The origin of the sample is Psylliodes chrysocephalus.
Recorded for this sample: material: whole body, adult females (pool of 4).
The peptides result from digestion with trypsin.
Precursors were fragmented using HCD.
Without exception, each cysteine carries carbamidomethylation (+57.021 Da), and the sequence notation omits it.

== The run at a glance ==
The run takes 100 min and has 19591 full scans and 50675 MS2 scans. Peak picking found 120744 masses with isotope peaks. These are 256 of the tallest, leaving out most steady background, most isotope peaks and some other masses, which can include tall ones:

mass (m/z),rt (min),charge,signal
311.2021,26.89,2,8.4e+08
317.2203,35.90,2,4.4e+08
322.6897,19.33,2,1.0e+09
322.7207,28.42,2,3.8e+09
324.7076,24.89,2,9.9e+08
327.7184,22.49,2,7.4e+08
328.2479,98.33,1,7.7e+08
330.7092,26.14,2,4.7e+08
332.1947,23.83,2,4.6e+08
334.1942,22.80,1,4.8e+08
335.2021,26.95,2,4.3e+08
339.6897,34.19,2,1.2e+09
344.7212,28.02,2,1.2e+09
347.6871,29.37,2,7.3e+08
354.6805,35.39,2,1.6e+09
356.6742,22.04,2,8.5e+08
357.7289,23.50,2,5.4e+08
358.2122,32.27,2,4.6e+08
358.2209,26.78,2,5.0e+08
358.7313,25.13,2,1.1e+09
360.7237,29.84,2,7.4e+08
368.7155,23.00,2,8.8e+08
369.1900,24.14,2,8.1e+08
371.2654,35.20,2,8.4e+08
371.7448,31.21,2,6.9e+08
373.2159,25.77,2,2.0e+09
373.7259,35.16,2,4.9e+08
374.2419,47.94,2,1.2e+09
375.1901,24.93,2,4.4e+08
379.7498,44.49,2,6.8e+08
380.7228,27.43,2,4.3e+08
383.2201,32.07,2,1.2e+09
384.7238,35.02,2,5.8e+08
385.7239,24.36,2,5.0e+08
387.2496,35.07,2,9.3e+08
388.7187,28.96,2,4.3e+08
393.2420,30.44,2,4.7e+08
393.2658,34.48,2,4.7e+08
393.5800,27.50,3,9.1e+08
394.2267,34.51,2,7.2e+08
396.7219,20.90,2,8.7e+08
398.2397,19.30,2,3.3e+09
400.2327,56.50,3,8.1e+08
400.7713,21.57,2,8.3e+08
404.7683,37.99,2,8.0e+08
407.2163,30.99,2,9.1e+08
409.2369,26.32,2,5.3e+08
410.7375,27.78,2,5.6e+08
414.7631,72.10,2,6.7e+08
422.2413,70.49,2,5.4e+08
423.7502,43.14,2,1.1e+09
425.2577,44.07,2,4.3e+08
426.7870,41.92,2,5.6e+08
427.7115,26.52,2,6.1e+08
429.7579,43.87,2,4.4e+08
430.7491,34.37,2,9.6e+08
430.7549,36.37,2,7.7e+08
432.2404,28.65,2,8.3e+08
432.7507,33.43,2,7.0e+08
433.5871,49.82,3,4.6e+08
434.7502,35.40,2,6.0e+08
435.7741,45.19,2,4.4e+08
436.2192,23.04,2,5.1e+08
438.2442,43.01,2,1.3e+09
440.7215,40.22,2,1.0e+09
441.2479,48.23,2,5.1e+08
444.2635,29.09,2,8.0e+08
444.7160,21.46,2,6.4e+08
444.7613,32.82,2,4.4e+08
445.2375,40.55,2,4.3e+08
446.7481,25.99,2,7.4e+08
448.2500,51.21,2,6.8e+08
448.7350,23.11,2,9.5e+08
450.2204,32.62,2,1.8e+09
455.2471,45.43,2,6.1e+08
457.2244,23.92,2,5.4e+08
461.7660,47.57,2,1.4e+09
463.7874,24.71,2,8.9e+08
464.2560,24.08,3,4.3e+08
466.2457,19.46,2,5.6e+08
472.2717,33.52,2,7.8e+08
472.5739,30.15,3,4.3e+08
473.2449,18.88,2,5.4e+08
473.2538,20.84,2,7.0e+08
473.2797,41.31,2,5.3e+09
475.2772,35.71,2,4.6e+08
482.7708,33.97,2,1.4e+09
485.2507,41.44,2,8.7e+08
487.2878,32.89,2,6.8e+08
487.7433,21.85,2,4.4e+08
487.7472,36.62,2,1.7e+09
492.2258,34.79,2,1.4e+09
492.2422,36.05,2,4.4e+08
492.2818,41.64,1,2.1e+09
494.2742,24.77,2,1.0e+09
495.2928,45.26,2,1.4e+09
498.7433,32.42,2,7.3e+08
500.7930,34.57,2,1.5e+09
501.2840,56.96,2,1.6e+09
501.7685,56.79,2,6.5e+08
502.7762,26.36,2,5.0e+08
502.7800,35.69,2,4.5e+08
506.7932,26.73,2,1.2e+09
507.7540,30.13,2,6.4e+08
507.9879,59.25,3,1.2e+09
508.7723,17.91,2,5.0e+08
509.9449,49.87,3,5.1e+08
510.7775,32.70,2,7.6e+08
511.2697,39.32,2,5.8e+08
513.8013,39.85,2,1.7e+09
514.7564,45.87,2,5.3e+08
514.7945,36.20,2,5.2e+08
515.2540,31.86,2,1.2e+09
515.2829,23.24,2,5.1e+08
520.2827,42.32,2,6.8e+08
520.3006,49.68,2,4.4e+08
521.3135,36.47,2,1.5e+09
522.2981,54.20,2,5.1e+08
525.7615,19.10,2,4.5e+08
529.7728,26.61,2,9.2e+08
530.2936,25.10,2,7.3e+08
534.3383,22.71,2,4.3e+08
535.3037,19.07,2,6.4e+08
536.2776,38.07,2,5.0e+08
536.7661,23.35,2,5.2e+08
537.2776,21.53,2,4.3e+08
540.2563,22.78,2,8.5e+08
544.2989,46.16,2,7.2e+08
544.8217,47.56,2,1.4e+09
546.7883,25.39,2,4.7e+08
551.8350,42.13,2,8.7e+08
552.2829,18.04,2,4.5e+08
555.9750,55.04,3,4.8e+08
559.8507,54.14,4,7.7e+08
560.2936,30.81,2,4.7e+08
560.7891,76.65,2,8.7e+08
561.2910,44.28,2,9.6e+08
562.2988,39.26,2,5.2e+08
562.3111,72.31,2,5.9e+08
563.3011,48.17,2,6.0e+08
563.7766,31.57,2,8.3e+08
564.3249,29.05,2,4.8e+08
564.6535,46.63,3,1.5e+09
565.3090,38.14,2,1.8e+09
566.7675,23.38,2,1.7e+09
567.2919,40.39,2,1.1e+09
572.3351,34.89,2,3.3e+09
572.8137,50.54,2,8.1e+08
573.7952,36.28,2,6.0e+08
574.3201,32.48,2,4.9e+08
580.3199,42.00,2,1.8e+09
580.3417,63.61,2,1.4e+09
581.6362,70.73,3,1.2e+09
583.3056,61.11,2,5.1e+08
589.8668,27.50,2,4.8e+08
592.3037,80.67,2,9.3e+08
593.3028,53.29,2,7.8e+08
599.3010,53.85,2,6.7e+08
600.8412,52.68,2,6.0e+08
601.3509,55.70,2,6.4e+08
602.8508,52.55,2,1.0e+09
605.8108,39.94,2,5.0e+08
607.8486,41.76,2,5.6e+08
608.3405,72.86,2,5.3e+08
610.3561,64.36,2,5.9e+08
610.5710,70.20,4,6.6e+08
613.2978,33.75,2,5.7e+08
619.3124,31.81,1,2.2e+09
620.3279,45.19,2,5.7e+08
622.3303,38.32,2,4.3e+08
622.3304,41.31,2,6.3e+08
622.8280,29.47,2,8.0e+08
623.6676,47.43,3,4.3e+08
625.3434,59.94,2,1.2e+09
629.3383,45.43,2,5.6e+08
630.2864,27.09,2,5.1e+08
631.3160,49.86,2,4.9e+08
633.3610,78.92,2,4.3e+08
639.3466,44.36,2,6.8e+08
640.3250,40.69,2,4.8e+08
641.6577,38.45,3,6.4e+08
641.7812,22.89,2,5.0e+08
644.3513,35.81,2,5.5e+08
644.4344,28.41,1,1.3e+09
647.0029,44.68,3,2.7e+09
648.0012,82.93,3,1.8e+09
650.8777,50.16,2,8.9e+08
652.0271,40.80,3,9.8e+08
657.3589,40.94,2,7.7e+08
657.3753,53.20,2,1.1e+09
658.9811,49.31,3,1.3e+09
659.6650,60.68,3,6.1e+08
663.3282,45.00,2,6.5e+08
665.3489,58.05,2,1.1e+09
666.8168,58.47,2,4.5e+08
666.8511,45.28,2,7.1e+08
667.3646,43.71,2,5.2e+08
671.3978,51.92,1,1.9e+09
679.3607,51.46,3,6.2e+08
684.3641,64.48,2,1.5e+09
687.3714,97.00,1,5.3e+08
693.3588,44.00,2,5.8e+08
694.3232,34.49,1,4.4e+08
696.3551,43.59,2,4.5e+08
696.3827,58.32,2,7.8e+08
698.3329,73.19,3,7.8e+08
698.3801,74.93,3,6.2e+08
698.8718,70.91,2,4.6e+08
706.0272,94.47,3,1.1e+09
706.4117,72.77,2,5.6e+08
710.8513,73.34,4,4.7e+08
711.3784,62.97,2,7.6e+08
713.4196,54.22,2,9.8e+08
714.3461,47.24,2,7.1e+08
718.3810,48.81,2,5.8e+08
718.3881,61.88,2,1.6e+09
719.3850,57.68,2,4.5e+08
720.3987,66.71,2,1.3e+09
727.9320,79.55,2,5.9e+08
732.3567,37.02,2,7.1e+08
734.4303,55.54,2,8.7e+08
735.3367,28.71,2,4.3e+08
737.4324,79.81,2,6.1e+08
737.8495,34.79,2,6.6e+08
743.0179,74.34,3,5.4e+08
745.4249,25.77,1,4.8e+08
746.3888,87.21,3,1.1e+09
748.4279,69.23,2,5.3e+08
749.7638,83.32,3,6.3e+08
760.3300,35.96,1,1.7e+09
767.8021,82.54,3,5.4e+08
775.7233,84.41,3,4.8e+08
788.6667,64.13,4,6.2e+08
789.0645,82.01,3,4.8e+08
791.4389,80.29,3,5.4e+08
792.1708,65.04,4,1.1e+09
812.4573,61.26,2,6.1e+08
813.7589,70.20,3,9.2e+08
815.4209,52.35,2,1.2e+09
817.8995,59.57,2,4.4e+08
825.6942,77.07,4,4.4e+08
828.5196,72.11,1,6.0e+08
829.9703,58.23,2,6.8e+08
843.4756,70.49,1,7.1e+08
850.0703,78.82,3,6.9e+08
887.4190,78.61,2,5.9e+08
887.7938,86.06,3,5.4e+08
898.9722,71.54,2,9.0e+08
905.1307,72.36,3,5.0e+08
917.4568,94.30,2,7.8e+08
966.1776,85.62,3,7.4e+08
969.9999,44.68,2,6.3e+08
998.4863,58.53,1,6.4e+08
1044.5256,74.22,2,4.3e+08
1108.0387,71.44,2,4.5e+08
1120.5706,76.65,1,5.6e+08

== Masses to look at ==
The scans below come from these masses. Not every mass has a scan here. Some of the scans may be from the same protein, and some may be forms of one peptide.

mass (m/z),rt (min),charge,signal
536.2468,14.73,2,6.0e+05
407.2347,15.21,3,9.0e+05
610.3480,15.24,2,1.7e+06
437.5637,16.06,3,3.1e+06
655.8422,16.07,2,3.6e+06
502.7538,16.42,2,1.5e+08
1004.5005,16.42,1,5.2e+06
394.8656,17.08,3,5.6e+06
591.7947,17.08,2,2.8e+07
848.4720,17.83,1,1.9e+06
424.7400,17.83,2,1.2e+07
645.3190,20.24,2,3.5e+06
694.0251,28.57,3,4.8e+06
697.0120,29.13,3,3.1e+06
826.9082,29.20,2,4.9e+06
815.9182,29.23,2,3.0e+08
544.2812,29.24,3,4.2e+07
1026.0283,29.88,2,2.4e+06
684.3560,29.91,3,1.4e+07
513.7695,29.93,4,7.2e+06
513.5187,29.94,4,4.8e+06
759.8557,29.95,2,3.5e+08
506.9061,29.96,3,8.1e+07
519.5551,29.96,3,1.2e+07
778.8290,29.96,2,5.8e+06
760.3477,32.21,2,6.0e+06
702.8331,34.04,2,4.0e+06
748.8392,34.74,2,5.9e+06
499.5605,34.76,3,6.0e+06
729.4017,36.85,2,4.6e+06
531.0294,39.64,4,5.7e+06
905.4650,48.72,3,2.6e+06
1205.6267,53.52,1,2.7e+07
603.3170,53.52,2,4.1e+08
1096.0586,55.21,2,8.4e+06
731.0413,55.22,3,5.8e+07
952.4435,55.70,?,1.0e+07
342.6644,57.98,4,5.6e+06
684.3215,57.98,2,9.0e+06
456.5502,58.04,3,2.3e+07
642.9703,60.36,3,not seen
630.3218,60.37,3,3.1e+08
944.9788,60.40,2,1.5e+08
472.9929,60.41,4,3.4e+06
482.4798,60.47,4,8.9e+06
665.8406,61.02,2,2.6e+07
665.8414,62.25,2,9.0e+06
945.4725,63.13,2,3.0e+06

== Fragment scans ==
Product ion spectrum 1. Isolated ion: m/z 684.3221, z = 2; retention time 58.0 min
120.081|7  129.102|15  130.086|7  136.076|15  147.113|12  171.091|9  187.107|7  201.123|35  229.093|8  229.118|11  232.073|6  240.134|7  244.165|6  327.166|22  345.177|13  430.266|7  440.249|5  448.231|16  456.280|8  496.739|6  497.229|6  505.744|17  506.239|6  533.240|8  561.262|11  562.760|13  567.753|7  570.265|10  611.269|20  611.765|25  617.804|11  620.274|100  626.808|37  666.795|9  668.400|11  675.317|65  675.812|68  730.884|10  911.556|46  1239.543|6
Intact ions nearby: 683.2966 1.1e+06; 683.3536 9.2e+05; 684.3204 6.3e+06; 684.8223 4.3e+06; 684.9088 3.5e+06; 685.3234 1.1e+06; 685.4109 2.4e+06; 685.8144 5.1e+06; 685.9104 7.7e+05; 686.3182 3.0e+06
Annotation: 147.113 y1 +K; 448.231 y7 2+; 505.744 y8 2+ +D; 570.265 y9 2+ +E; 626.808 y10 2+ +I; 229.118 b2 +DI; 129.102 y1-H2O; 130.086 y1-NH3; 496.739 y8-H2O 2+; 497.229 y8-NH3 2+; 561.262 y9-H2O 2+; 617.804 y10-H2O 2+; 201.123 a2; 675.317 prec-H2O 2+; 675.812 prec-NH3 2+
ID: DIEDLELNLQK with a calcium ion in place of two protons (+37.947 Da); the site is not settled
Probability correct: 90%

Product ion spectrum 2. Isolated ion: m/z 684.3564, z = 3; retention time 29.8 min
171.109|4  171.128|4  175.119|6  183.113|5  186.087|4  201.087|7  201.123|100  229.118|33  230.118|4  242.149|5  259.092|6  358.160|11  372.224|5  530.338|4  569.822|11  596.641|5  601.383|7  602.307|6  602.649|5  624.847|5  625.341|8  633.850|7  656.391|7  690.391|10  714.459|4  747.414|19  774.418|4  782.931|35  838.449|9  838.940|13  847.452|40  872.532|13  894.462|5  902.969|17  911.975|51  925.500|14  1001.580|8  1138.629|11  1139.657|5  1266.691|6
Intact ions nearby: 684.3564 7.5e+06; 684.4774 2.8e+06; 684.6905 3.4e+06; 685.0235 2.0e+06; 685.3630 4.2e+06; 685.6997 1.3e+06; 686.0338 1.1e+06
Annotation: 530.338 y4; 601.383 y5 +A; 714.459 y6 +L; 872.532 y8 +GT; 1001.580 y9 +E; 1138.629 y10 +H; 569.822 y10 2+; 1266.691 y11 +Q; 633.850 y11 2+; 690.391 y12 2+ +I; 747.414 y13 2+ +N; 782.931 y14 2+ +A; 847.452 y15 2+ +E; 911.975 y16 2+ +E; 229.118 b2 +DL; 358.160 b3 +E; 624.847 y11-H2O 2+; 625.341 y11-NH3 2+; 774.418 y14-NH3 2+; 838.449 y15-H2O 2+; 838.940 y15-NH3 2+; 902.969 y16-H2O 2+; 201.123 a2; 186.087 int(AN); 201.087 int(EA); 242.149 int(IQ); 259.092 int(EE)
ID: DLEEANIQHEGTLANLRK
Probability correct: 99%

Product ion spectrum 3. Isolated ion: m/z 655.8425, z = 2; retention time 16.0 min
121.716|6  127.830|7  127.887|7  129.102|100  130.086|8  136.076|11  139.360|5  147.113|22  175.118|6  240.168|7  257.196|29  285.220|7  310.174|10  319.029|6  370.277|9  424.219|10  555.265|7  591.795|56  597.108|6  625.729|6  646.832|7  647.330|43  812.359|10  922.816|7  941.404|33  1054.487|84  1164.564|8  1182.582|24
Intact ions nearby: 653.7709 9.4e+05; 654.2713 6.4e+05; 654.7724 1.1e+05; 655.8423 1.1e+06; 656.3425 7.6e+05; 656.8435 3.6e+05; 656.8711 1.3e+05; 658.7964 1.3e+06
Annotation: 147.113 y1 +K; 310.174 y2 +Y; 424.219 y4 +GG; 555.265 y5 +M; 812.359 y7 +QE; 941.404 y8 +E; 1054.487 y9 +L; 1182.582 y10 +K; 591.795 y10 2+; 257.196 b2 +KK; 370.277 b3 +L; 1164.564 b10; 129.102 y1-H2O; 130.086 y1-NH3; 240.168 b2-NH3; 646.832 prec-H2O 2+; 647.330 prec-NH3 2+; 136.076 imm. Y
ID: KKLEQEMGGYK
Probability correct: 99%

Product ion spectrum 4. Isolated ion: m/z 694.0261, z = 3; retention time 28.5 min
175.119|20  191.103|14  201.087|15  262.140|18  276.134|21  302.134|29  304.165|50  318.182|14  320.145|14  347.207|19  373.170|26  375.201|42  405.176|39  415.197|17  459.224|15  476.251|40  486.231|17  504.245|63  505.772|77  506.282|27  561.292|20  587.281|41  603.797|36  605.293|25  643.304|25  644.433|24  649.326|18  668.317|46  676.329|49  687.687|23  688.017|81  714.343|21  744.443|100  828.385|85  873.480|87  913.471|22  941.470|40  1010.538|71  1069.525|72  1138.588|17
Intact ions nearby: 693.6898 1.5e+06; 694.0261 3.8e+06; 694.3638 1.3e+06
Annotation: 175.119 y1 +R; 744.443 y7; 873.480 y8 +E; 1010.538 y9 +H; 505.772 y9 2+; 1138.588 y10 +Q; 643.304 b5; 714.343 b6 +A; 828.385 b7 +N; 941.470 b8 +I; 1069.525 b9 +Q; 603.797 b10 2+ +H; 668.317 b11 2+ +E; 561.292 y10-NH3 2+; 913.471 a8; 687.687 prec-H2O 3+; 688.017 prec-NH3 3+; 201.087 int(EA)
ID: RDLEEANIQHEGTLANLR as its M+1 isotope
Probability correct: 90%

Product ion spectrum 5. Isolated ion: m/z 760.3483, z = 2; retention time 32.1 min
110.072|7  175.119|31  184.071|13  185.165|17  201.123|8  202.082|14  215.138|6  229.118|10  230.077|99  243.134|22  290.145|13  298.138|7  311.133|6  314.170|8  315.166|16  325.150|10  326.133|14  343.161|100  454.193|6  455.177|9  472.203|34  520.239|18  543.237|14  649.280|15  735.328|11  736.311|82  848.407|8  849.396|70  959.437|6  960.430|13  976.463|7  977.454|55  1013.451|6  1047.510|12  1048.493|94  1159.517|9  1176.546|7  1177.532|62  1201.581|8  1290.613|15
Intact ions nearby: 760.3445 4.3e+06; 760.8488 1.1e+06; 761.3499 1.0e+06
Annotation: 175.119 y1 +R; 290.145 y2 +D; 520.239 y4 +TQ(deam); 649.280 y5 +E; 736.311 y6 +S; 849.396 y7 +L; 977.454 y8 +Q; 1048.493 y9 +A; 1177.532 y10 +E; 1290.613 y11 +L; 230.077 b2 +ND; 343.161 b3 +L; 472.203 b4 +E; 543.237 b5 +A; 959.437 y8-H2O; 960.430 y8-NH3; 1159.517 y10-H2O; 325.150 b3-H2O; 326.133 b3-NH3; 454.193 b4-H2O; 455.177 b4-NH3; 202.082 a2; 315.166 a3; 201.123 int(LS); 215.138 int(LE-CO); 229.118 int(DL); 243.134 int(LE); 314.170 int(LEA)
ID: NDLEAQLSETQ(deam)DR
Probability correct: 98%

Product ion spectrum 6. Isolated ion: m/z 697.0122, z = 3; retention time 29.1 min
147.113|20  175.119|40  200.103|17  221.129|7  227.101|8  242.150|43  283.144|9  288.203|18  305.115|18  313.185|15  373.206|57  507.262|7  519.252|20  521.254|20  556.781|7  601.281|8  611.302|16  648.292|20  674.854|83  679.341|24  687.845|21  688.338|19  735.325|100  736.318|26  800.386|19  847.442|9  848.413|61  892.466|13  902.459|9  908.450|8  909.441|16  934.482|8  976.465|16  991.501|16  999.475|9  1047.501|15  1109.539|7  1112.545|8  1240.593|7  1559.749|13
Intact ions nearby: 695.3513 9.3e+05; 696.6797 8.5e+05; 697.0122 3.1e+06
Annotation: 175.119 y1 +R; 519.252 y4 +TQD; 648.292 y5 +E; 735.325 y6 +S; 848.413 y7 +L; 976.465 y8 +Q; 1047.501 y9 +A; 242.150 b2 +LQ; 313.185 b3 +A; 521.254 b9 2+; 1112.545 b10 +A; 556.781 b10 2+; 1240.593 b11 +Q; 200.103 int(QA)
ID: LQAQKN(deam)DLEAQLSETQDR as its M+1 isotope
Probability correct: 75%
Could also be: LQAQ(deam)KNDLEAQLSETQDR as its M+1 isotope [15%]

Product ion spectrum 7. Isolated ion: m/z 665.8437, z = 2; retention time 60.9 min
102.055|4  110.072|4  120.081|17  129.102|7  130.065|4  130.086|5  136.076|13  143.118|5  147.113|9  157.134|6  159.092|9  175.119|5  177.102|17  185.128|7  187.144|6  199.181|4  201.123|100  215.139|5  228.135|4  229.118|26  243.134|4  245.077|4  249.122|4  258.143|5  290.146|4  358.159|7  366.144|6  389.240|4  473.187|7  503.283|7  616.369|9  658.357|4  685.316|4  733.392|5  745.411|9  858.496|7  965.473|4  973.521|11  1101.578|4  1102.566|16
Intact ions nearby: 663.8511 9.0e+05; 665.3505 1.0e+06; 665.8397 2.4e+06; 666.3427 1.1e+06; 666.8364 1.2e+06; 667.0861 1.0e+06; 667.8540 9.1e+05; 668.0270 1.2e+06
Annotation: 147.113 y1 +K; 389.240 y3 +LQ(deam); 503.283 y4 +N; 616.369 y5 +L; 745.411 y6 +E; 858.496 y7 +L; 973.521 y8 +D; 1102.566 y9 +E; 229.118 b2 +DI; 358.159 b3 +E; 473.187 b4 +D; 129.102 y1-H2O; 130.086 y1-NH3; 258.143 y2-H2O; 201.123 a2; 215.139 int(IE-CO); 228.135 int(LN); 243.134 int(IE); 245.077 int(ED); 102.055 imm. E
ID: DIEDLELNLQ(deam)K
Probability correct: 90%
Could also be: DIEDLELN(deam)LQK [5%]
The site of the modification is ambiguous.

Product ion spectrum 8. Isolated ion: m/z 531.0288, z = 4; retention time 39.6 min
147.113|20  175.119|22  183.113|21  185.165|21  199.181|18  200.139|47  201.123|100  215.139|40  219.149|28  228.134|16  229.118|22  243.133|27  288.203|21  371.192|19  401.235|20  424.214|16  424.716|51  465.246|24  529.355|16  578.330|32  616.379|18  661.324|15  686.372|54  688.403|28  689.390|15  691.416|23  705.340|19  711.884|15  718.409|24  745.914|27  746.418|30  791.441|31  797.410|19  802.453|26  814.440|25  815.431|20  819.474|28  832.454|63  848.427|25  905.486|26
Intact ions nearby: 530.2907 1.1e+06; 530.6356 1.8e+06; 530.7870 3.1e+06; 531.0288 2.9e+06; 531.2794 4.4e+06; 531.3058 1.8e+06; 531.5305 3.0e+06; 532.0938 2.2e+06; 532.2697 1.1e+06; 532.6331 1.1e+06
Annotation: 147.113 y1 +K; 616.379 y5; 711.884 y12 2+; 228.134 b2 +NL; 200.139 a2
ID: NLNDEIAHQDELINKLNK
Probability correct: 60%

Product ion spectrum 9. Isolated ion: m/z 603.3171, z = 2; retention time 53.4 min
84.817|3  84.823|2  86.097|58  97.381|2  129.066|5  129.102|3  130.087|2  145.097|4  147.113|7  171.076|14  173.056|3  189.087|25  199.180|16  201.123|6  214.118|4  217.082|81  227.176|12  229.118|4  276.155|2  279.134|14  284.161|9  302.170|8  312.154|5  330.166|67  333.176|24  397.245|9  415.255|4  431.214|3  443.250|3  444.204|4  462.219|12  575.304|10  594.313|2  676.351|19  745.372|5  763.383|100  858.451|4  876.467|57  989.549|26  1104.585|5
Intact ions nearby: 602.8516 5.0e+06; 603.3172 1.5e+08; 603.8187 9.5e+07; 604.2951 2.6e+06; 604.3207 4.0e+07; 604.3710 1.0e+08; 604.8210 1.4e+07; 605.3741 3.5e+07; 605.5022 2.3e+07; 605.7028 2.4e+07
Annotation: 147.113 y1 +K; 276.155 y2 +E; 333.176 y3 +G; 462.219 y4 +E; 575.304 y5 +L; 676.351 y6 +T; 763.383 y7 +S; 876.467 y8 +L; 989.549 y9 +L; 1104.585 y10 +D; 217.082 b2 +TD; 330.166 b3 +L; 443.250 b4 +L; 129.102 y1-H2O; 130.087 y1-NH3; 444.204 y4-H2O; 745.372 y7-H2O; 858.451 y8-H2O; 312.154 b3-H2O; 189.087 a2; 302.170 a3; 415.255 a4; 594.313 prec-H2O 2+; 199.180 int(LL-CO); 201.123 int(LS); 227.176 int(LL); 229.118 int(DL); 431.214 int(STLE); 86.097 imm. L/I
ID: TDLLSTLEGEK
Probability correct: 99%

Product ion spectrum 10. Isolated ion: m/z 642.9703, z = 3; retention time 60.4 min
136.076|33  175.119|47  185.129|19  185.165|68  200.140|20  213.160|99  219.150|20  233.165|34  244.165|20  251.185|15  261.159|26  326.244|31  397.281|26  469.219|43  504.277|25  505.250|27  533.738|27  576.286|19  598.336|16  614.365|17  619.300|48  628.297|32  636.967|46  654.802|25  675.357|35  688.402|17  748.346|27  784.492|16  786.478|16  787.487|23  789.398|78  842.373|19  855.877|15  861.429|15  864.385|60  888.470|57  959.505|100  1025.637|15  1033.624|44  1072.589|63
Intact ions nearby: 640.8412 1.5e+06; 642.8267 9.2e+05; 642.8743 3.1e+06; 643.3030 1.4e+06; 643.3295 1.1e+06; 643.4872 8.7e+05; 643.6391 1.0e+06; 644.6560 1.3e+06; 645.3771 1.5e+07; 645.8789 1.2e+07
Annotation: 175.119 y1 +R; 504.277 y4 +SLE; 619.300 y5 +D; 748.346 y6 +E; 861.429 y7 +L; 864.385 y14 2+; 200.140 b2 +AK; 469.219 b8 2+; 533.738 b9 2+ +E; 654.802 b11 2+ +LE; 855.877 y14-NH3 2+; 636.967 prec-H2O 3+
ID: AKLEQTLDELEDSLER plus a calcium ion in place of two protons (+37.947 Da), site not determined
Probability correct: 40%

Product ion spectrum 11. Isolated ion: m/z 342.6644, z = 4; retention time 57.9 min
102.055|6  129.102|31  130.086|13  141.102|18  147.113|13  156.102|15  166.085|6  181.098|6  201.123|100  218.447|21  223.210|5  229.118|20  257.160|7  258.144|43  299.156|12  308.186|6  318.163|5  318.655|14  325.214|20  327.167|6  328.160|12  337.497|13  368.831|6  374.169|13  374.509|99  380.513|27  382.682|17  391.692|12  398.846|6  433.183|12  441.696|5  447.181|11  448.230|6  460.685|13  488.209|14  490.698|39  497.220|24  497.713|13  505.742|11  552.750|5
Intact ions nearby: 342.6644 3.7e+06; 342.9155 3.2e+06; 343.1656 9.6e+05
The same neutral mass as scan 1, in a different charge state and at about the same time. Shared peaks include that scan's b2, y1, y7 2+ and y8 2+.
Annotation: 147.113 y1 +K; 391.692 y6 2+; 448.230 y7 2+ +L; 505.742 y8 2+ +D; 229.118 b2 +DI; 129.102 y1-H2O; 130.086 y1-NH3; 257.160 y2-H2O; 258.144 y2-NH3; 382.682 y6-H2O 2+; 201.123 a2; 102.055 imm. E
ID: DIEDLELNLQK and a calcium ion in place of two protons (+37.947 Da), position not fixed by the fragments
Probability correct: 90%

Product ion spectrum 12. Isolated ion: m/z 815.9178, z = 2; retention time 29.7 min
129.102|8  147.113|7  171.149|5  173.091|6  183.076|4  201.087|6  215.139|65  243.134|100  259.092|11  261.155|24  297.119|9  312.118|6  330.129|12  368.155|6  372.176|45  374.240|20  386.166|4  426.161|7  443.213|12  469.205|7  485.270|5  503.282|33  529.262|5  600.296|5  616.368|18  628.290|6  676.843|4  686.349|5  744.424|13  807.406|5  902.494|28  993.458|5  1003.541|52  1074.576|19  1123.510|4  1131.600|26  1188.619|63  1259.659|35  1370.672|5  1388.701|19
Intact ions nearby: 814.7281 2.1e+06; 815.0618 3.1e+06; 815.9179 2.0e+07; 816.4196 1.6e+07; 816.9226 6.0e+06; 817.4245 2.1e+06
Annotation: 147.113 y1 +K; 261.155 y2 +N; 374.240 y3 +L; 503.282 y4 +E; 616.368 y5 +I; 744.424 y6 +Q; 902.494 y8 +SA; 1003.541 y9 +T; 1074.576 y10 +A; 1131.600 y11 +G; 1188.619 y12 +G; 1259.659 y13 +A; 1388.701 y14 +E; 243.134 b2 +LE; 372.176 b3 +E; 443.213 b4 +A; 628.290 b7 +GGA; 1370.672 b14; 129.102 y1-H2O; 485.270 y4-H2O; 215.139 a2; 600.296 a7; 807.406 prec-NH3 2+; 173.091 int(AT); 183.076 int(EA-H2O); 201.087 int(EA); 259.092 int(EE); 312.118 int(EEA-H2O); 330.129 int(EEA)
ID: LEEAGGATSAQIELNK
Probability correct: 99%

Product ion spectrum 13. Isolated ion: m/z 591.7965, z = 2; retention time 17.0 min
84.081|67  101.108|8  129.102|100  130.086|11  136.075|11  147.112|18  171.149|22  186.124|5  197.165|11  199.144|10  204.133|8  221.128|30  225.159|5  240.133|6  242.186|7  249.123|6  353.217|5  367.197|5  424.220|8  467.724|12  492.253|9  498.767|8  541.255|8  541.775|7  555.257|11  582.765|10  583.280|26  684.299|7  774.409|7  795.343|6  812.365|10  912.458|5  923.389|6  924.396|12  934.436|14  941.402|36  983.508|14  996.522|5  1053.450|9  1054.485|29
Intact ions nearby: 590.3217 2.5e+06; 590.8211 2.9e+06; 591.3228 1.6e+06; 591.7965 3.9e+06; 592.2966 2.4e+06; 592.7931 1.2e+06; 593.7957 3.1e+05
Relative to scan 3, the neutral mass is about 128.09 Da lighter. The peaks in common include scan 3's y1, y4, y5, y7, y8 and y9. Moved by the same mass: scan 3's b3 to 242.186 (b2 here).
Annotation: 147.112 y1 +K; 367.197 y3 +GY; 424.220 y4 +G; 555.257 y5 +M; 684.299 y6 +E; 812.365 y7 +Q; 941.402 y8 +E; 1054.485 y9 +L; 242.186 b2 +KL; 129.102 y1-H2O; 130.086 y1-NH3; 923.389 y8-H2O; 225.159 b2-NH3; 353.217 b3-H2O; 101.108 a1; 583.280 prec-NH3 2+; 84.081 imm. K-NH3; 136.075 imm. Y
ID: KLEQEMGGYK
Probability correct: 98%

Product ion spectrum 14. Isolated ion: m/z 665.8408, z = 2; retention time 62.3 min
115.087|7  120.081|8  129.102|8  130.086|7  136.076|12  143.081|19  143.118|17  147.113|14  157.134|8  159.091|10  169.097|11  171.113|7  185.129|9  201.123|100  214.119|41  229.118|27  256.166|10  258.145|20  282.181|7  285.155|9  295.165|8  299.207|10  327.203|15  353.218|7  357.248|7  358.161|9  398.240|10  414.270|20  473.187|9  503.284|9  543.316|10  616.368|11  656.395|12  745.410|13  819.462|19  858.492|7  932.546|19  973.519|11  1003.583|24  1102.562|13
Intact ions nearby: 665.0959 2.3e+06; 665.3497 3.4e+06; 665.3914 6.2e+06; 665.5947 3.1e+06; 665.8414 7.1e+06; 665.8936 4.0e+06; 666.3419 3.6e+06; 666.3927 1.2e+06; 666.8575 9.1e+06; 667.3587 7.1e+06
Same precursor as scan 7. A modification may sit on another residue here, which would move the fragments between the two sites. The peaks in common include scan 7's b4, y1, y4, y5, y6, y7, y8 and y9.
Annotation: 147.113 y1 +K; 503.284 y4 +N(deam)LQ; 616.368 y5 +L; 745.410 y6 +E; 858.492 y7 +L; 973.519 y8 +D; 1102.562 y9 +E; 229.118 b2 +DI; 358.161 b3 +E; 473.187 b4 +D; 129.102 y1-H2O; 130.086 y1-NH3; 258.145 y2-NH3; 201.123 a2
ID: DIEDLELN(deam)LQK
Probability correct: 55%
Could also be: DIEDLELNLQ(deam)K [40%]
The site of the modification is ambiguous.

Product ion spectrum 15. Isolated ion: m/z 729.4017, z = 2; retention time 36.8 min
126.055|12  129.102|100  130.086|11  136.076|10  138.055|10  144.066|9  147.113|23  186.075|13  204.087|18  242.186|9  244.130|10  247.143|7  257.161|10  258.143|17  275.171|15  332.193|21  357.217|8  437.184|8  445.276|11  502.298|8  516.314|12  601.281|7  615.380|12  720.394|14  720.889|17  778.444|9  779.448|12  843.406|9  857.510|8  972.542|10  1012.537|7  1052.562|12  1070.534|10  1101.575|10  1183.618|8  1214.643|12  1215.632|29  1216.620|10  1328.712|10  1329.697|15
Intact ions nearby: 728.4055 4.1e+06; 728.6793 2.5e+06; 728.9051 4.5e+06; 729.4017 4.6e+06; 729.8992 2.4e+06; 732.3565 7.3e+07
Annotation: 147.113 y1 +K; 275.171 y2 +Q; 502.298 y4 +NL; 615.380 y5 +L; 857.510 y7 +LE; 972.542 y8 +D; 1101.575 y9 +E; 1329.697 y11 +DI; 244.130 b2 +KD; 357.217 b3 +I; 601.281 b5 +ED; 843.406 b7 +LE; 1070.534 b9 +LN; 1183.618 b10 +L; 129.102 y1-H2O; 130.086 y1-NH3; 257.161 y2-H2O; 258.143 y2-NH3; 720.394 prec-H2O 2+; 720.889 prec-NH3 2+
ID: KDIEDLELNLQK
Probability correct: 90%
Probable second peptide in the scan: KLYCIYVAIGQK (2+), giving 242.186 b2; 332.193 y3; 445.276 y4; 516.314 y5; 778.444 y7

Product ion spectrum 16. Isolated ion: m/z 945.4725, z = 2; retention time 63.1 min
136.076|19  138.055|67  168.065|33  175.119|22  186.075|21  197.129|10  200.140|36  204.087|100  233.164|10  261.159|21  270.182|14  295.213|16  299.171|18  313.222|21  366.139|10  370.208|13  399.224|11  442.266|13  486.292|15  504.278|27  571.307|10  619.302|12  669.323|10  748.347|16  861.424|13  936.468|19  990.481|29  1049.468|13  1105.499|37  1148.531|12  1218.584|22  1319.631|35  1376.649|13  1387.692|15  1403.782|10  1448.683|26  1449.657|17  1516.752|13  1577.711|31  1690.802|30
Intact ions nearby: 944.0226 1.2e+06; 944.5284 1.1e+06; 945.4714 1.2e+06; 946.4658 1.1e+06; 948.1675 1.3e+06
Annotation: 175.119 y1 +R; 504.278 y4 +SLE; 619.302 y5 +D; 748.347 y6 +E; 861.424 y7 +L; 990.481 y8 +E; 1105.499 y9 +D; 1218.584 y10 +L; 1319.631 y11 +T; 1448.683 y12 +Q(deam); 1577.711 y13 +E; 1690.802 y14 +L; 200.140 b2 +AK; 313.222 b3 +L; 442.266 b4 +E; 571.307 b5 +Q(deam); 295.213 b3-H2O; 936.468 prec-H2O 2+
ID: AKLEQ(deam)TLDELEDSLER
Probability correct: 99%

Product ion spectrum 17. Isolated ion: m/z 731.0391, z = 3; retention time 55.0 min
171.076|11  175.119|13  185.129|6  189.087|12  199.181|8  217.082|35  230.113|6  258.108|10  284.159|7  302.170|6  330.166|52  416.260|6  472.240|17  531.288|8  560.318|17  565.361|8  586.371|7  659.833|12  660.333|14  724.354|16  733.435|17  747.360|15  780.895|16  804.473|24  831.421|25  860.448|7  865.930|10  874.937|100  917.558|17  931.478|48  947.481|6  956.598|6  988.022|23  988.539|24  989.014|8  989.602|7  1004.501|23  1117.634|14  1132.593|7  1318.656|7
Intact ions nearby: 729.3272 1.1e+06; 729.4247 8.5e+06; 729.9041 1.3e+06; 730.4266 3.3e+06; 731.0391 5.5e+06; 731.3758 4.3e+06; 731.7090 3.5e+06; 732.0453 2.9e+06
Against scan 9, this peptide measures about 985.48 Da heavier. Shared peaks include that scan's b2 and b3. Moved by the same mass: that scan's y1 to 1132.593 (y10 here), y3 to 1318.656 (y12 here).
Annotation: 175.119 y1 +R; 531.288 y4 +VQE; 660.333 y5 +E; 747.360 y6 +S; 860.448 y7 +L; 947.481 y8 +S; 1004.501 y9 +G; 1132.593 y10 +K; 1318.656 y12 +GE; 659.833 y12 2+; 724.354 y13 2+ +E; 780.895 y14 2+ +L; 831.421 y15 2+ +T; 874.937 y16 2+ +S; 931.478 y17 2+ +L; 988.022 y18 2+ +L; 217.082 b2 +TD; 330.166 b3 +L; 865.930 y16-H2O 2+; 189.087 a2; 302.170 a3; 230.113 int(QE-CO); 258.108 int(QE)
ID: TDLLSTLEGEKGSLSEVQER
Probability correct: 99%
Probable second peptide in the scan: NTQEALAFAVLQR (2+), giving 416.260 y3; 586.371 y5; 733.435 y6; 804.473 y7; 917.558 y8; 1117.634 y10

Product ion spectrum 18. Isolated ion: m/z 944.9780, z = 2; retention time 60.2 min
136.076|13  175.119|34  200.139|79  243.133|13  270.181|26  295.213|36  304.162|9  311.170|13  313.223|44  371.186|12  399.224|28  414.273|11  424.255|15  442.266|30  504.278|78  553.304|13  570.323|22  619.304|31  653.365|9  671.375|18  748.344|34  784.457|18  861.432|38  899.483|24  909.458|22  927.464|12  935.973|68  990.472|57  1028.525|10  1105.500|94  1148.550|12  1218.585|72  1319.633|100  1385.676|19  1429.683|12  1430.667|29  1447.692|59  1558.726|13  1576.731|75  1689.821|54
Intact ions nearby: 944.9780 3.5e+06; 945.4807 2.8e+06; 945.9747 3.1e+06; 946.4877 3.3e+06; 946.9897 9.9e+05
Against scan 16, this peptide measures about 0.99 Da lighter. Recurring here: that scan's y4, y5, y6, y7, y8, y9, y10 and y11. Moved by the same mass: scan 16's b5 to 570.323, y12 to 1447.692, y13 to 1576.731, y14 to 1689.821.
Annotation: 175.119 y1 +R; 304.162 y2 +E; 504.278 y4 +SL; 619.304 y5 +D; 748.344 y6 +E; 861.432 y7 +L; 990.472 y8 +E; 1105.500 y9 +D; 1218.585 y10 +L; 1319.633 y11 +T; 1447.692 y12 +Q; 1576.731 y13 +E; 1689.821 y14 +L; 909.458 y15 2+ +K; 200.139 b2 +AK; 313.223 b3 +L; 442.266 b4 +E; 570.323 b5 +Q; 671.375 b6 +T; 784.457 b7 +L; 899.483 b8 +D; 1028.525 b9 +E; 1385.676 b12 +LED; 1429.683 y12-H2O; 1430.667 y12-NH3; 1558.726 y13-H2O; 295.213 b3-H2O; 424.255 b4-H2O; 653.365 b6-H2O; 414.273 a4; 935.973 prec-H2O 2+; 243.133 int(LE)
ID: AKLEQTLDELEDSLER
Probability correct: 99%

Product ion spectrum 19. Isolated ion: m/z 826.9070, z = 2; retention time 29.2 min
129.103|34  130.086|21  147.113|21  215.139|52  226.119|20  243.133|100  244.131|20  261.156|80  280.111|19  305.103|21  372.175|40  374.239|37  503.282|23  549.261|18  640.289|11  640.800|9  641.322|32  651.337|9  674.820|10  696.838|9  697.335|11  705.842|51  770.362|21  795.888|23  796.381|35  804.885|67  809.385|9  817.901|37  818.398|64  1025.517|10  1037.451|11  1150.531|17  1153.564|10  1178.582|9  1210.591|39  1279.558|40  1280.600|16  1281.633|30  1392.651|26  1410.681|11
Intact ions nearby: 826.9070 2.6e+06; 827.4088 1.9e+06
Annotation: -
ID: not identified

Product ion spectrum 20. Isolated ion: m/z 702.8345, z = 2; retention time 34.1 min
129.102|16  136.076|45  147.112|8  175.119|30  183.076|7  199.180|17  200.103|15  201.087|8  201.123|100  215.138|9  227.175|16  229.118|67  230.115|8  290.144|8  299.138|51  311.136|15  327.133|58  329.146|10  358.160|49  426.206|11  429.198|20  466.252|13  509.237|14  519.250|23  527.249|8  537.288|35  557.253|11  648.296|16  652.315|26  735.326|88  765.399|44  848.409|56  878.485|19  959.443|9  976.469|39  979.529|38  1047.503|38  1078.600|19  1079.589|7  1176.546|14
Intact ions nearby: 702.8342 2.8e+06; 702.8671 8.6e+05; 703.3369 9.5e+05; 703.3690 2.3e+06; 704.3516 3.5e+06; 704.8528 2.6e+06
Annotation: 175.119 y1 +R; 290.144 y2 +D; 519.250 y4 +TQ; 648.296 y5 +E; 735.326 y6 +S; 848.409 y7 +L; 976.469 y8 +Q; 1047.503 y9 +A; 1176.546 y10 +E; 229.118 b2 +DL; 358.160 b3 +E; 429.198 b4 +A; 557.253 b5 +Q; 959.443 y8-NH3; 201.123 a2; 183.076 int(EA-H2O); 200.103 int(AQ); 201.087 int(EA); 230.115 int(TQ); 311.136 int(EAQ-H2O); 329.146 int(EAQ)
ID: DLEAQLSETQDR
Probability correct: 99%

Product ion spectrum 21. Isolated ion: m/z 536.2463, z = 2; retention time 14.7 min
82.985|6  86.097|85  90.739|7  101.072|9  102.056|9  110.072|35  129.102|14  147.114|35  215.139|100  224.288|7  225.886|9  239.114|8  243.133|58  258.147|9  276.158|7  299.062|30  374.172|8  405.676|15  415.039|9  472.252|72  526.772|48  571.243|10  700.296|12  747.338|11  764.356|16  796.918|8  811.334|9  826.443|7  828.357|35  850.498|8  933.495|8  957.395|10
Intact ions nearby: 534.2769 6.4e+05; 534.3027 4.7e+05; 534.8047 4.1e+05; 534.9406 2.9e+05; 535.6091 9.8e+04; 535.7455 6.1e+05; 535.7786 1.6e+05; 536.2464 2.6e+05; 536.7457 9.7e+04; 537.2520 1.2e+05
Annotation: 147.114 y1 +K; 700.296 y6; 828.357 y7 +Q; 957.395 y8 +E; 243.133 b2 +LE; 129.102 y1-H2O; 764.356 y7-CH4SO; 811.334 y7-NH3; 405.676 y7-H2O 2+; 215.139 a2; 86.097 imm. L/I; 101.072 imm. Q; 102.056 imm. E
ID: LEQEM(ox)GGYK as its M+1 isotope
Probability correct: 99%

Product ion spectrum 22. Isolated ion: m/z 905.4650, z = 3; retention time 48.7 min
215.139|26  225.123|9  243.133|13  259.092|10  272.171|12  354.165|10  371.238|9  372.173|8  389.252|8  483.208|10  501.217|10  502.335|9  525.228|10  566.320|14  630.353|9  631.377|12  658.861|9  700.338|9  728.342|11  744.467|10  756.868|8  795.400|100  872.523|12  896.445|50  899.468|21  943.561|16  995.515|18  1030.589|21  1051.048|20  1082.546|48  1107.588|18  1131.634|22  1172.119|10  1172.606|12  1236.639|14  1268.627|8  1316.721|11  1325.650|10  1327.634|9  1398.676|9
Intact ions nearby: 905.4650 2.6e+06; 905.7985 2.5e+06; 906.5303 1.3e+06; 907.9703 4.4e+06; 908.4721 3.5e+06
Annotation: 389.252 y3 +NKK; 502.335 y4 +L; 631.377 y5 +E; 744.467 y6 +I; 872.523 y7 +Q; 943.561 y8 +A; 1030.589 y9 +S; 1131.634 y10 +T; 566.320 y10 2+; 630.353 y12 2+ +GA; 1316.721 y13 +G; 658.861 y13 2+; 1051.048 y20 2+; 1107.588 y21 2+ +L; 1172.119 y22 2+ +E; 1236.639 y23 2+ +E; 243.133 b2 +EL; 372.173 b3 +E; 501.217 b4 +E; 1327.634 b11; 1398.676 b12 +A; 728.342 b13 2+ +G; 756.868 b14 2+ +G; 371.238 y3-H2O; 225.123 b2-H2O; 354.165 b3-H2O; 483.208 b4-H2O; 215.139 a2; 899.468 prec-H2O 3+; 259.092 int(EE)
ID: ELEELGERLEEAGGATSAQIELNKK
Probability correct: 99%

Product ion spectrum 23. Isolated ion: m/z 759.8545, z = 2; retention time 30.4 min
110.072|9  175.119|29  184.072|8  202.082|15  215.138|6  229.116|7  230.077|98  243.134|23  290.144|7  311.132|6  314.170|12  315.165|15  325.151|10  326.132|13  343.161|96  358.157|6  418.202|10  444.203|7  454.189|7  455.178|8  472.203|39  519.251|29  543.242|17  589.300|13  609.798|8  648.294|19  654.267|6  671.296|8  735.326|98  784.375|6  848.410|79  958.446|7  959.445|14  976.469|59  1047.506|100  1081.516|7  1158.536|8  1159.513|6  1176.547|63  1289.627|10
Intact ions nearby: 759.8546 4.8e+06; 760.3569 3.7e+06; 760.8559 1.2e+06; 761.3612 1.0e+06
Compared with scan 5, the neutral mass is about 0.99 Da lighter. The peaks in common include scan 5's b2, b3, b4, b5, y1 and y2. Moved by the same mass: scan 5's y4 to 519.251, y5 to 648.294, y6 to 735.326, y7 to 848.410, y8 to 976.469.
Annotation: 175.119 y1 +R; 290.144 y2 +D; 418.202 y3 +Q; 519.251 y4 +T; 648.294 y5 +E; 735.326 y6 +S; 848.410 y7 +L; 976.469 y8 +Q; 1047.506 y9 +A; 1176.547 y10 +E; 1289.627 y11 +L; 230.077 b2 +ND; 343.161 b3 +L; 472.203 b4 +E; 543.242 b5 +A; 671.296 b6 +Q; 959.445 y8-NH3; 1158.536 y10-H2O; 1159.513 y10-NH3; 325.151 b3-H2O; 326.132 b3-NH3; 454.189 b4-H2O; 455.178 b4-NH3; 654.267 b6-NH3; 202.082 a2; 315.165 a3; 215.138 int(LE-CO); 229.116 int(DL); 243.134 int(LE); 314.170 int(LEA)
ID: NDLEAQLSETQDR
Probability correct: 99%

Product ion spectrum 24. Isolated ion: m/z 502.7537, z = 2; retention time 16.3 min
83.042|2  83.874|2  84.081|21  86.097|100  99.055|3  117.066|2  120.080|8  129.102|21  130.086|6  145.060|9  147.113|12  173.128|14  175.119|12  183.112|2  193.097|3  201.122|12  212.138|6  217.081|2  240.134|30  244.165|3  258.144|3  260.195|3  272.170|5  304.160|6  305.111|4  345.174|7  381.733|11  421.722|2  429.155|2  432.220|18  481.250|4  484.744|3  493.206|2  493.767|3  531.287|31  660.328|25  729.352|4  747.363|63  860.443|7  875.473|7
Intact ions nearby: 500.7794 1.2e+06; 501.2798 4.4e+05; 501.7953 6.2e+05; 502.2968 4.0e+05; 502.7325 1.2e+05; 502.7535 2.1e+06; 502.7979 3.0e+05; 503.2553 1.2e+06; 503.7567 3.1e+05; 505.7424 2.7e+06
Relative to scan 17, the neutral mass is about 1186.60 Da lighter. The peaks in common include that scan's y1, y4, y5, y6 and y7.
Annotation: 175.119 y1 +R; 304.160 y2 +E; 432.220 y3 +Q; 531.287 y4 +V; 660.328 y5 +E; 747.363 y6 +S; 860.443 y7 +L; 145.060 b2 +GS; 258.144 b3 +L; 345.174 b4 +S; 729.352 y6-H2O; 421.722 y7-H2O 2+; 240.134 b3-H2O; 117.066 a2; 173.128 int(SL-CO); 183.112 int(SL-H2O); 201.122 int(SL); 217.081 int(SE); 86.097 imm. L/I
ID: GSLSEVQER
Probability correct: 99%

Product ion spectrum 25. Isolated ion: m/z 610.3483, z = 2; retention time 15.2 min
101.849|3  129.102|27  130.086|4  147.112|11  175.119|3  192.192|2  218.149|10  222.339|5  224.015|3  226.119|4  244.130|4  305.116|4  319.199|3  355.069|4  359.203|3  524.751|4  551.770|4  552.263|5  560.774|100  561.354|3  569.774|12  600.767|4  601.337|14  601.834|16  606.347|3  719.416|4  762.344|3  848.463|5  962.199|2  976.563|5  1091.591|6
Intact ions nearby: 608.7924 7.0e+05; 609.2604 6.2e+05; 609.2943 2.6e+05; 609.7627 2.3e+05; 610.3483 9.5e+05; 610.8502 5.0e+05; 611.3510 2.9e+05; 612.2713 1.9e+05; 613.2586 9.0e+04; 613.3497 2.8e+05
Annotation: 147.112 y1 +K; 218.149 y2 +A; 319.199 y3 +T; 606.347 y6 +SSL; 719.416 y7 +I; 848.463 y8 +E; 976.563 y9 +K; 1091.591 y10 +D; 244.130 b2 +KD; 129.102 y1-H2O; 130.086 y1-NH3; 226.119 b2-H2O; 601.337 prec-H2O 2+; 601.834 prec-NH3 2+
ID: KDKEISSLTAK
Probability correct: 99%

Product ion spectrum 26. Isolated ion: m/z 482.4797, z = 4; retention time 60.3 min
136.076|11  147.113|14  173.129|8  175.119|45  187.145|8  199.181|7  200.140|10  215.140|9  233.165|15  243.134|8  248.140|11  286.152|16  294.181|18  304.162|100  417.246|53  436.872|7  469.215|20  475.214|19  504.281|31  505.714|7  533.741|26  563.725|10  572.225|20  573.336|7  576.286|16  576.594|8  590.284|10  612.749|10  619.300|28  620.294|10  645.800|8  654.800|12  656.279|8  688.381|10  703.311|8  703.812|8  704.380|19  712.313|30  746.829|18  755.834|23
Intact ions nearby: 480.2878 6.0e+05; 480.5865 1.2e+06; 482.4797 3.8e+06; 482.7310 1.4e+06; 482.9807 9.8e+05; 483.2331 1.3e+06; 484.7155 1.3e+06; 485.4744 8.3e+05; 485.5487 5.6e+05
Against scan 18, this peptide measures about 37.95 Da heavier. The peaks in common include scan 18's b2, y1, y2, y4 and y5.
Annotation: 175.119 y1 +R; 304.162 y2 +E; 417.246 y3 +L; 504.281 y4 +S; 619.300 y5 +D; 572.225 y9 2+; 200.140 b2 +AK; 533.741 b9 2+; 590.284 b10 2+ +L; 654.800 b11 2+ +E; 712.313 b12 2+ +D; 755.834 b13 2+ +S; 286.152 y2-H2O; 505.714 y8-H2O 2+; 563.725 y9-NH3 2+; 645.800 b11-H2O 2+; 703.311 b12-H2O 2+; 703.812 b12-NH3 2+; 746.829 b13-H2O 2+; 187.145 int(TL-CO); 215.140 int(TL); 243.134 int(LE)
ID: AKLEQTLDELEDSLER, carrying a calcium ion in place of two protons (+37.947 Da) at an undetermined site
Probability correct: 90%

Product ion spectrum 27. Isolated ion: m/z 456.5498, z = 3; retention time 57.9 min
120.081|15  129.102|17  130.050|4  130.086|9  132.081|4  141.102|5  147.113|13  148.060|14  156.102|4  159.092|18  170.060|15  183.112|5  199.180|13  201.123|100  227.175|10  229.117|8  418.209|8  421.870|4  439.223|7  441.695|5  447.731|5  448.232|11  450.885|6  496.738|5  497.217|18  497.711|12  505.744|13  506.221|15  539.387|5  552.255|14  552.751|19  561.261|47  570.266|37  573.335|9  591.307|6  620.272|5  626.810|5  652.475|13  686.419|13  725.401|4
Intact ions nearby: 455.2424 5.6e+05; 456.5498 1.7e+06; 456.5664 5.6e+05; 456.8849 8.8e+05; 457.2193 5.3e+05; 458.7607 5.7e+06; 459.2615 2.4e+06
The same neutral mass as scan 11, at another charge and at about the same time. The peaks in common include that scan's b2, y1, y7 2+ and y8 2+.
Annotation: 147.113 y1 +K; 448.232 y7 2+; 505.744 y8 2+ +D; 570.266 y9 2+ +E; 626.810 y10 2+ +I; 418.209 y10 3+; 229.117 b2 +DI; 129.102 y1-H2O; 130.086 y1-NH3; 439.223 y7-H2O 2+; 496.738 y8-H2O 2+; 561.261 y9-H2O 2+; 201.123 a2
ID: DIEDLELNLQK and a calcium ion in place of two protons (+37.947 Da), position not fixed by the fragments
Probability correct: 90%

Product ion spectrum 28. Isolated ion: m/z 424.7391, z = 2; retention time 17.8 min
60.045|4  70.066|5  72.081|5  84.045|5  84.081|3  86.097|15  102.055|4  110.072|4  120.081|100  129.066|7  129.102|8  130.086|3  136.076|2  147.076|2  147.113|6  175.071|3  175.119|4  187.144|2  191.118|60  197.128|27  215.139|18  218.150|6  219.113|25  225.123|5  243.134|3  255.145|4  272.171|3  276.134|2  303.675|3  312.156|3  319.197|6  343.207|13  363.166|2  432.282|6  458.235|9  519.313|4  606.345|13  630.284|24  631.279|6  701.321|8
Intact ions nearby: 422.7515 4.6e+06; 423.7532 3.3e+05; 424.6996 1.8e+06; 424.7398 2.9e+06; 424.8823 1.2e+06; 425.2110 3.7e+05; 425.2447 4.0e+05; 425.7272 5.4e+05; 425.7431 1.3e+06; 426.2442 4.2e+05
Against scan 25, the neutral mass is about 371.22 Da lighter. Shared peaks include scan 25's y1, y2, y3 and y6.
Annotation: 147.113 y1 +K; 218.150 y2 +A; 319.197 y3 +T; 432.282 y4 +L; 519.313 y5 +S; 606.345 y6 +S; 303.675 y6 2+; 243.134 b2 +EI; 129.102 y1-H2O; 130.086 y1-NH3; 225.123 b2-H2O; 312.156 b3-H2O; 102.055 a1; 215.139 a2; 60.045 imm. S; 84.045 imm. E-H2O; 84.081 imm. K-NH3; 86.097 imm. L/I
ID: EISSLTAK
Probability correct: 99%

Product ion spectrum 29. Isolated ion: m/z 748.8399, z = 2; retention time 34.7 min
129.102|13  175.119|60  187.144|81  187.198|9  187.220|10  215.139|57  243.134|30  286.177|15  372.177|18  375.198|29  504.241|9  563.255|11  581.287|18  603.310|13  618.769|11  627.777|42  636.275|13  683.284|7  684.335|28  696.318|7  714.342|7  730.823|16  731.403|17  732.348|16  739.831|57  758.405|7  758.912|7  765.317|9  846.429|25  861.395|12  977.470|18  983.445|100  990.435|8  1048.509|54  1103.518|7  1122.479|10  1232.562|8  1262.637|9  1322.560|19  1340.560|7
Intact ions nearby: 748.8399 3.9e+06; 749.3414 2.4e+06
Annotation: 175.119 y1 +R; 375.198 y3 +AE; 504.241 y4 +E; 603.310 y5 +V; 732.348 y6 +E; 861.395 y7 +E; 990.435 y8 +E; 1103.518 y9 +L; 627.777 y10 2+ +E(na); 243.134 b2 +IE; 1122.479 b9; 1322.560 b11 +AE; 714.342 y6-H2O; 618.769 y10-H2O 2+; 215.139 a2; 739.831 prec-H2O 2+; 372.177 int(LEE)
ID: IEELEEEVEAER + a sodium ion in place of a proton (+21.982 Da) (site open)
Probability correct: 90%

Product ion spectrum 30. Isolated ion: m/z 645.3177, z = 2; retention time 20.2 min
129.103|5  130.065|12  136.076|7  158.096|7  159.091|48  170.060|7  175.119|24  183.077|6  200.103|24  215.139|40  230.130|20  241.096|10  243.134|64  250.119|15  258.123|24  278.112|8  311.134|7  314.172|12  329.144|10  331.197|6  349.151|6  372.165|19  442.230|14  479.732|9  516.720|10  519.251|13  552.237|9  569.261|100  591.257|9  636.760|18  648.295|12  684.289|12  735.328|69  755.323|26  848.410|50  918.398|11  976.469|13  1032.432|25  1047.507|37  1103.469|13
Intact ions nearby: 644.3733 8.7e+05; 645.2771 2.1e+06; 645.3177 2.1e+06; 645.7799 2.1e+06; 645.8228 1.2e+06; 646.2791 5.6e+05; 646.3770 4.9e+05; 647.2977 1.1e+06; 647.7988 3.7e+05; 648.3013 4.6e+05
Compared with scan 20, this peptide measures about 115.03 Da lighter. Recurring here: that scan's y1, y4, y5, y6, y7, y8 and y9. Moved by the same mass: that scan's b3 to 243.134 (b2 here), b4 to 314.172 (b3 here), b5 to 442.230 (b4 here).
Annotation: 175.119 y1 +R; 519.251 y4 +TQD; 648.295 y5 +E; 735.328 y6 +S; 848.410 y7 +L; 976.469 y8 +Q; 1047.507 y9 +A; 243.134 b2 +LE; 314.172 b3 +A; 442.230 b4 +Q; 479.732 y8-H2O 2+; 215.139 a2; 200.103 int(AQ); 311.134 int(EAQ-H2O); 329.144 int(EAQ)
ID: LEAQLSETQDR
Probability correct: 99%

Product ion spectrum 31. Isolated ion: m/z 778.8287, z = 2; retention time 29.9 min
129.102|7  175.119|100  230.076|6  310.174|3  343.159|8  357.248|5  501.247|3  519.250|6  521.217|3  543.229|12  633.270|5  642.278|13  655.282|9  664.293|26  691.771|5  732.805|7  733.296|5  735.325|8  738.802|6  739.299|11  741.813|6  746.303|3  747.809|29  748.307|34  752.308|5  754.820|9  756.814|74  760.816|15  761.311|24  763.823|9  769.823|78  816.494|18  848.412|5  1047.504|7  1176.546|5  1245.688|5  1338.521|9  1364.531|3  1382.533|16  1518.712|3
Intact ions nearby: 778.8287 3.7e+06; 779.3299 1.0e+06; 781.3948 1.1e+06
Compared with scan 23, this peptide measures about 37.95 Da heavier. The peaks in common include scan 23's b2, b3, y1, y4, y6, y7 and y9.
Annotation: 175.119 y1 +R; 519.250 y4 +TQD; 735.325 y6 +SE; 848.412 y7 +L; 1047.504 y9 +AQ; 664.293 y11 2+ +LE(ca); 230.076 b2 +ND; 343.159 b3 +L; 1382.533 b12; 655.282 y11-H2O 2+; 1364.531 b12-H2O; 769.823 prec-H2O 2+
ID: NDLEAQLSETQDR, carrying a calcium ion in place of two protons (+37.947 Da) at an undetermined site
Probability correct: 90%

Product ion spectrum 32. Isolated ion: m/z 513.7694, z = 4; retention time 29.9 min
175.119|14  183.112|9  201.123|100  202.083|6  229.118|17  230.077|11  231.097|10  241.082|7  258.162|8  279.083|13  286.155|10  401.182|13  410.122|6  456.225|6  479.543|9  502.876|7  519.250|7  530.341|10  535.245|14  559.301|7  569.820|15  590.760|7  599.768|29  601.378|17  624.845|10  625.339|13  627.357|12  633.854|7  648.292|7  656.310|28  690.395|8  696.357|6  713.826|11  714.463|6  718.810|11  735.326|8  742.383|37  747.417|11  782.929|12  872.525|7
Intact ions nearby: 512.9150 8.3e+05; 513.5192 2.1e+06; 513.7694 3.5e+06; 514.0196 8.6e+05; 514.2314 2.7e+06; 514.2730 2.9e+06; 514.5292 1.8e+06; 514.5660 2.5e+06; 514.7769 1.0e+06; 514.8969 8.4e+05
Annotation: 530.341 y4; 601.378 y5 +A; 714.463 y6 +L; 872.525 y8 +GT; 569.820 y10 2+ +HE; 633.854 y11 2+ +Q; 690.395 y12 2+ +I; 747.417 y13 2+ +N; 782.929 y14 2+ +A; 229.118 b2 +DL; 624.845 y11-H2O 2+; 625.339 y11-NH3 2+; 201.123 a2
ID: DLEEANIQHEGTLANLRK as its M+1 isotope
Probability correct: 99%

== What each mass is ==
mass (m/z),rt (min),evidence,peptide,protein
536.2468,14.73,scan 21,LEQEM(ox)GGYK as its M+1 isotope,"Myosin heavy chain, muscle (A0A9P0CBR1)"
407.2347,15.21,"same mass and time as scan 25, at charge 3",KDKEISSLTAK,"Myosin heavy chain, muscle (A0A9P0CBR1)"
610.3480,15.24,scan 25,KDKEISSLTAK,"Myosin heavy chain, muscle (A0A9P0CBR1)"
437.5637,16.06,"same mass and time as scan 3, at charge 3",KKLEQEMGGYK,"Myosin heavy chain, muscle (A0A9P0CBR1)"
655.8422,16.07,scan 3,KKLEQEMGGYK,"Myosin heavy chain, muscle (A0A9P0CBR1)"
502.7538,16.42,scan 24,GSLSEVQER,"Myosin heavy chain, muscle (A0A9P0CBR1)"
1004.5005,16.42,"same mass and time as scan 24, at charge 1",GSLSEVQER,"Myosin heavy chain, muscle (A0A9P0CBR1)"
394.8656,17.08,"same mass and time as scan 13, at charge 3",KLEQEMGGYK,"Myosin heavy chain, muscle (A0A9P0CBR1)"
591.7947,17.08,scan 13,KLEQEMGGYK,"Myosin heavy chain, muscle (A0A9P0CBR1)"
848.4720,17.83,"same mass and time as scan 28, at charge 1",EISSLTAK,"Myosin heavy chain, muscle (A0A9P0CBR1)"
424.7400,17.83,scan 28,EISSLTAK,"Myosin heavy chain, muscle (A0A9P0CBR1)"
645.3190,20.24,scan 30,LEAQLSETQDR,"Myosin heavy chain, muscle (A0A9P0CBR1)"
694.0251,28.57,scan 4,RDLEEANIQHEGTLANLR as its M+1 isotope,"Myosin heavy chain, muscle (A0A9P0CBR1)"
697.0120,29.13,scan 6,LQAQKN(deam)DLEAQLSETQDR as its M+1 isotope (uncertain),"Myosin heavy chain, muscle (A0A9P0CBR1)"
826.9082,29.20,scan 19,unassigned,-
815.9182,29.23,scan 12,LEEAGGATSAQIELNK,"Myosin heavy chain, muscle (A0A9P0CBR1)"
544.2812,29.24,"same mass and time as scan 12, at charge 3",LEEAGGATSAQIELNK,"Myosin heavy chain, muscle (A0A9P0CBR1)"
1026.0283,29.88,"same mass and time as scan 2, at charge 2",DLEEANIQHEGTLANLRK,"Myosin heavy chain, muscle (A0A9P0CBR1)"
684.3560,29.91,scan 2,DLEEANIQHEGTLANLRK,"Myosin heavy chain, muscle (A0A9P0CBR1)"
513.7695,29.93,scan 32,DLEEANIQHEGTLANLRK as its M+1 isotope,"Myosin heavy chain, muscle (A0A9P0CBR1)"
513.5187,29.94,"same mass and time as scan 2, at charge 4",DLEEANIQHEGTLANLRK,"Myosin heavy chain, muscle (A0A9P0CBR1)"
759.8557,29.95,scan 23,NDLEAQLSETQDR,"Myosin heavy chain, muscle (A0A9P0CBR1)"
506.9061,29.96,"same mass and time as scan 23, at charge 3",NDLEAQLSETQDR,"Myosin heavy chain, muscle (A0A9P0CBR1)"
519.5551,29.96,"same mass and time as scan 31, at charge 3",NDLEAQLSETQDR with a calcium ion in place of two protons (+37.947 Da) (unlocalised),"Myosin heavy chain, muscle (A0A9P0CBR1)"
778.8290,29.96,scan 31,"NDLEAQLSETQDR plus a calcium ion in place of two protons (+37.947 Da), site not determined","Myosin heavy chain, muscle (A0A9P0CBR1)"
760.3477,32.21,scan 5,NDLEAQLSETQ(deam)DR,"Myosin heavy chain, muscle (A0A9P0CBR1)"
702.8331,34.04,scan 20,DLEAQLSETQDR,"Myosin heavy chain, muscle (A0A9P0CBR1)"
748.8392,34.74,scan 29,"IEELEEEVEAER and a sodium ion in place of a proton (+21.982 Da), position not fixed by the fragments","Myosin heavy chain, muscle (A0A9P0CBR1)"
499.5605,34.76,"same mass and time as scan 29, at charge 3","IEELEEEVEAER, carrying a sodium ion in place of a proton (+21.982 Da) at an undetermined site","Myosin heavy chain, muscle (A0A9P0CBR1)"
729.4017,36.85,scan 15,KDIEDLELNLQK,"Myosin heavy chain, muscle (A0A9P0CBR1)"
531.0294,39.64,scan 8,NLNDEIAHQDELINKLNK (uncertain),"Myosin heavy chain, muscle (A0A9P0CBR1), if the peptide is right"
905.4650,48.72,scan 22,ELEELGERLEEAGGATSAQIELNKK,"Myosin heavy chain, muscle (A0A9P0CBR1)"
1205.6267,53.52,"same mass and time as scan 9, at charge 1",TDLLSTLEGEK,"Myosin heavy chain, muscle (A0A9P0CBR1)"
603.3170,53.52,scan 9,TDLLSTLEGEK,"Myosin heavy chain, muscle (A0A9P0CBR1)"
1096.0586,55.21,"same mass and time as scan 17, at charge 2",TDLLSTLEGEKGSLSEVQER,"Myosin heavy chain, muscle (A0A9P0CBR1)"
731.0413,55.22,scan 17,TDLLSTLEGEKGSLSEVQER,"Myosin heavy chain, muscle (A0A9P0CBR1)"
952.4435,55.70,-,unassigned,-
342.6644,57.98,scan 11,DIEDLELNLQK with a calcium ion in place of two protons (+37.947 Da); the site is not settled,"Myosin heavy chain, muscle (A0A9P0CBR1)"
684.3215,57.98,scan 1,DIEDLELNLQK with a calcium ion in place of two protons (+37.947 Da) (unlocalised),"Myosin heavy chain, muscle (A0A9P0CBR1)"
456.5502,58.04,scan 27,"DIEDLELNLQK and a calcium ion in place of two protons (+37.947 Da), position not fixed by the fragments","Myosin heavy chain, muscle (A0A9P0CBR1)"
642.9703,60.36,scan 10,"AKLEQTLDELEDSLER and a calcium ion in place of two protons (+37.947 Da), position not fixed by the fragments (only a guess)","Myosin heavy chain, muscle (A0A9P0CBR1), if the peptide is right"
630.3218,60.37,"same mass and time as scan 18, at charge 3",AKLEQTLDELEDSLER,"Myosin heavy chain, muscle (A0A9P0CBR1)"
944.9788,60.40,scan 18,AKLEQTLDELEDSLER,"Myosin heavy chain, muscle (A0A9P0CBR1)"
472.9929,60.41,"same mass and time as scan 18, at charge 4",AKLEQTLDELEDSLER,"Myosin heavy chain, muscle (A0A9P0CBR1)"
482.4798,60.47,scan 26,"AKLEQTLDELEDSLER, carrying a calcium ion in place of two protons (+37.947 Da) at an undetermined site","Myosin heavy chain, muscle (A0A9P0CBR1)"
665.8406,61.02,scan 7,DIEDLELNLQ(deam)K (site uncertain),"Myosin heavy chain, muscle (A0A9P0CBR1)"
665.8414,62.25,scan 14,DIEDLELN(deam)LQK (site uncertain),"Myosin heavy chain, muscle (A0A9P0CBR1)"
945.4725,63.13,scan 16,AKLEQ(deam)TLDELEDSLER,"Myosin heavy chain, muscle (A0A9P0CBR1)"

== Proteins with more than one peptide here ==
- Scans 1, 2, 3, 4, 5, 6, 7, 9, 11, 12, 13, 14, 15, 16, 17, 18, 20, 21, 22, 23, 24, 25, 26, 27, 28, 29, 30, 31 and 32: 20 peptides of Myosin heavy chain, muscle (PSYICH_LOCUS1747, A0A9P0CBR1). These scans cover residues 882-901, 905-922, 938-960, 1022-1037, 1080-1090, 1112-1123, 1139-1163 and 1173-1191 of its 1962 residues. Scans 8 and 10 may belong here too.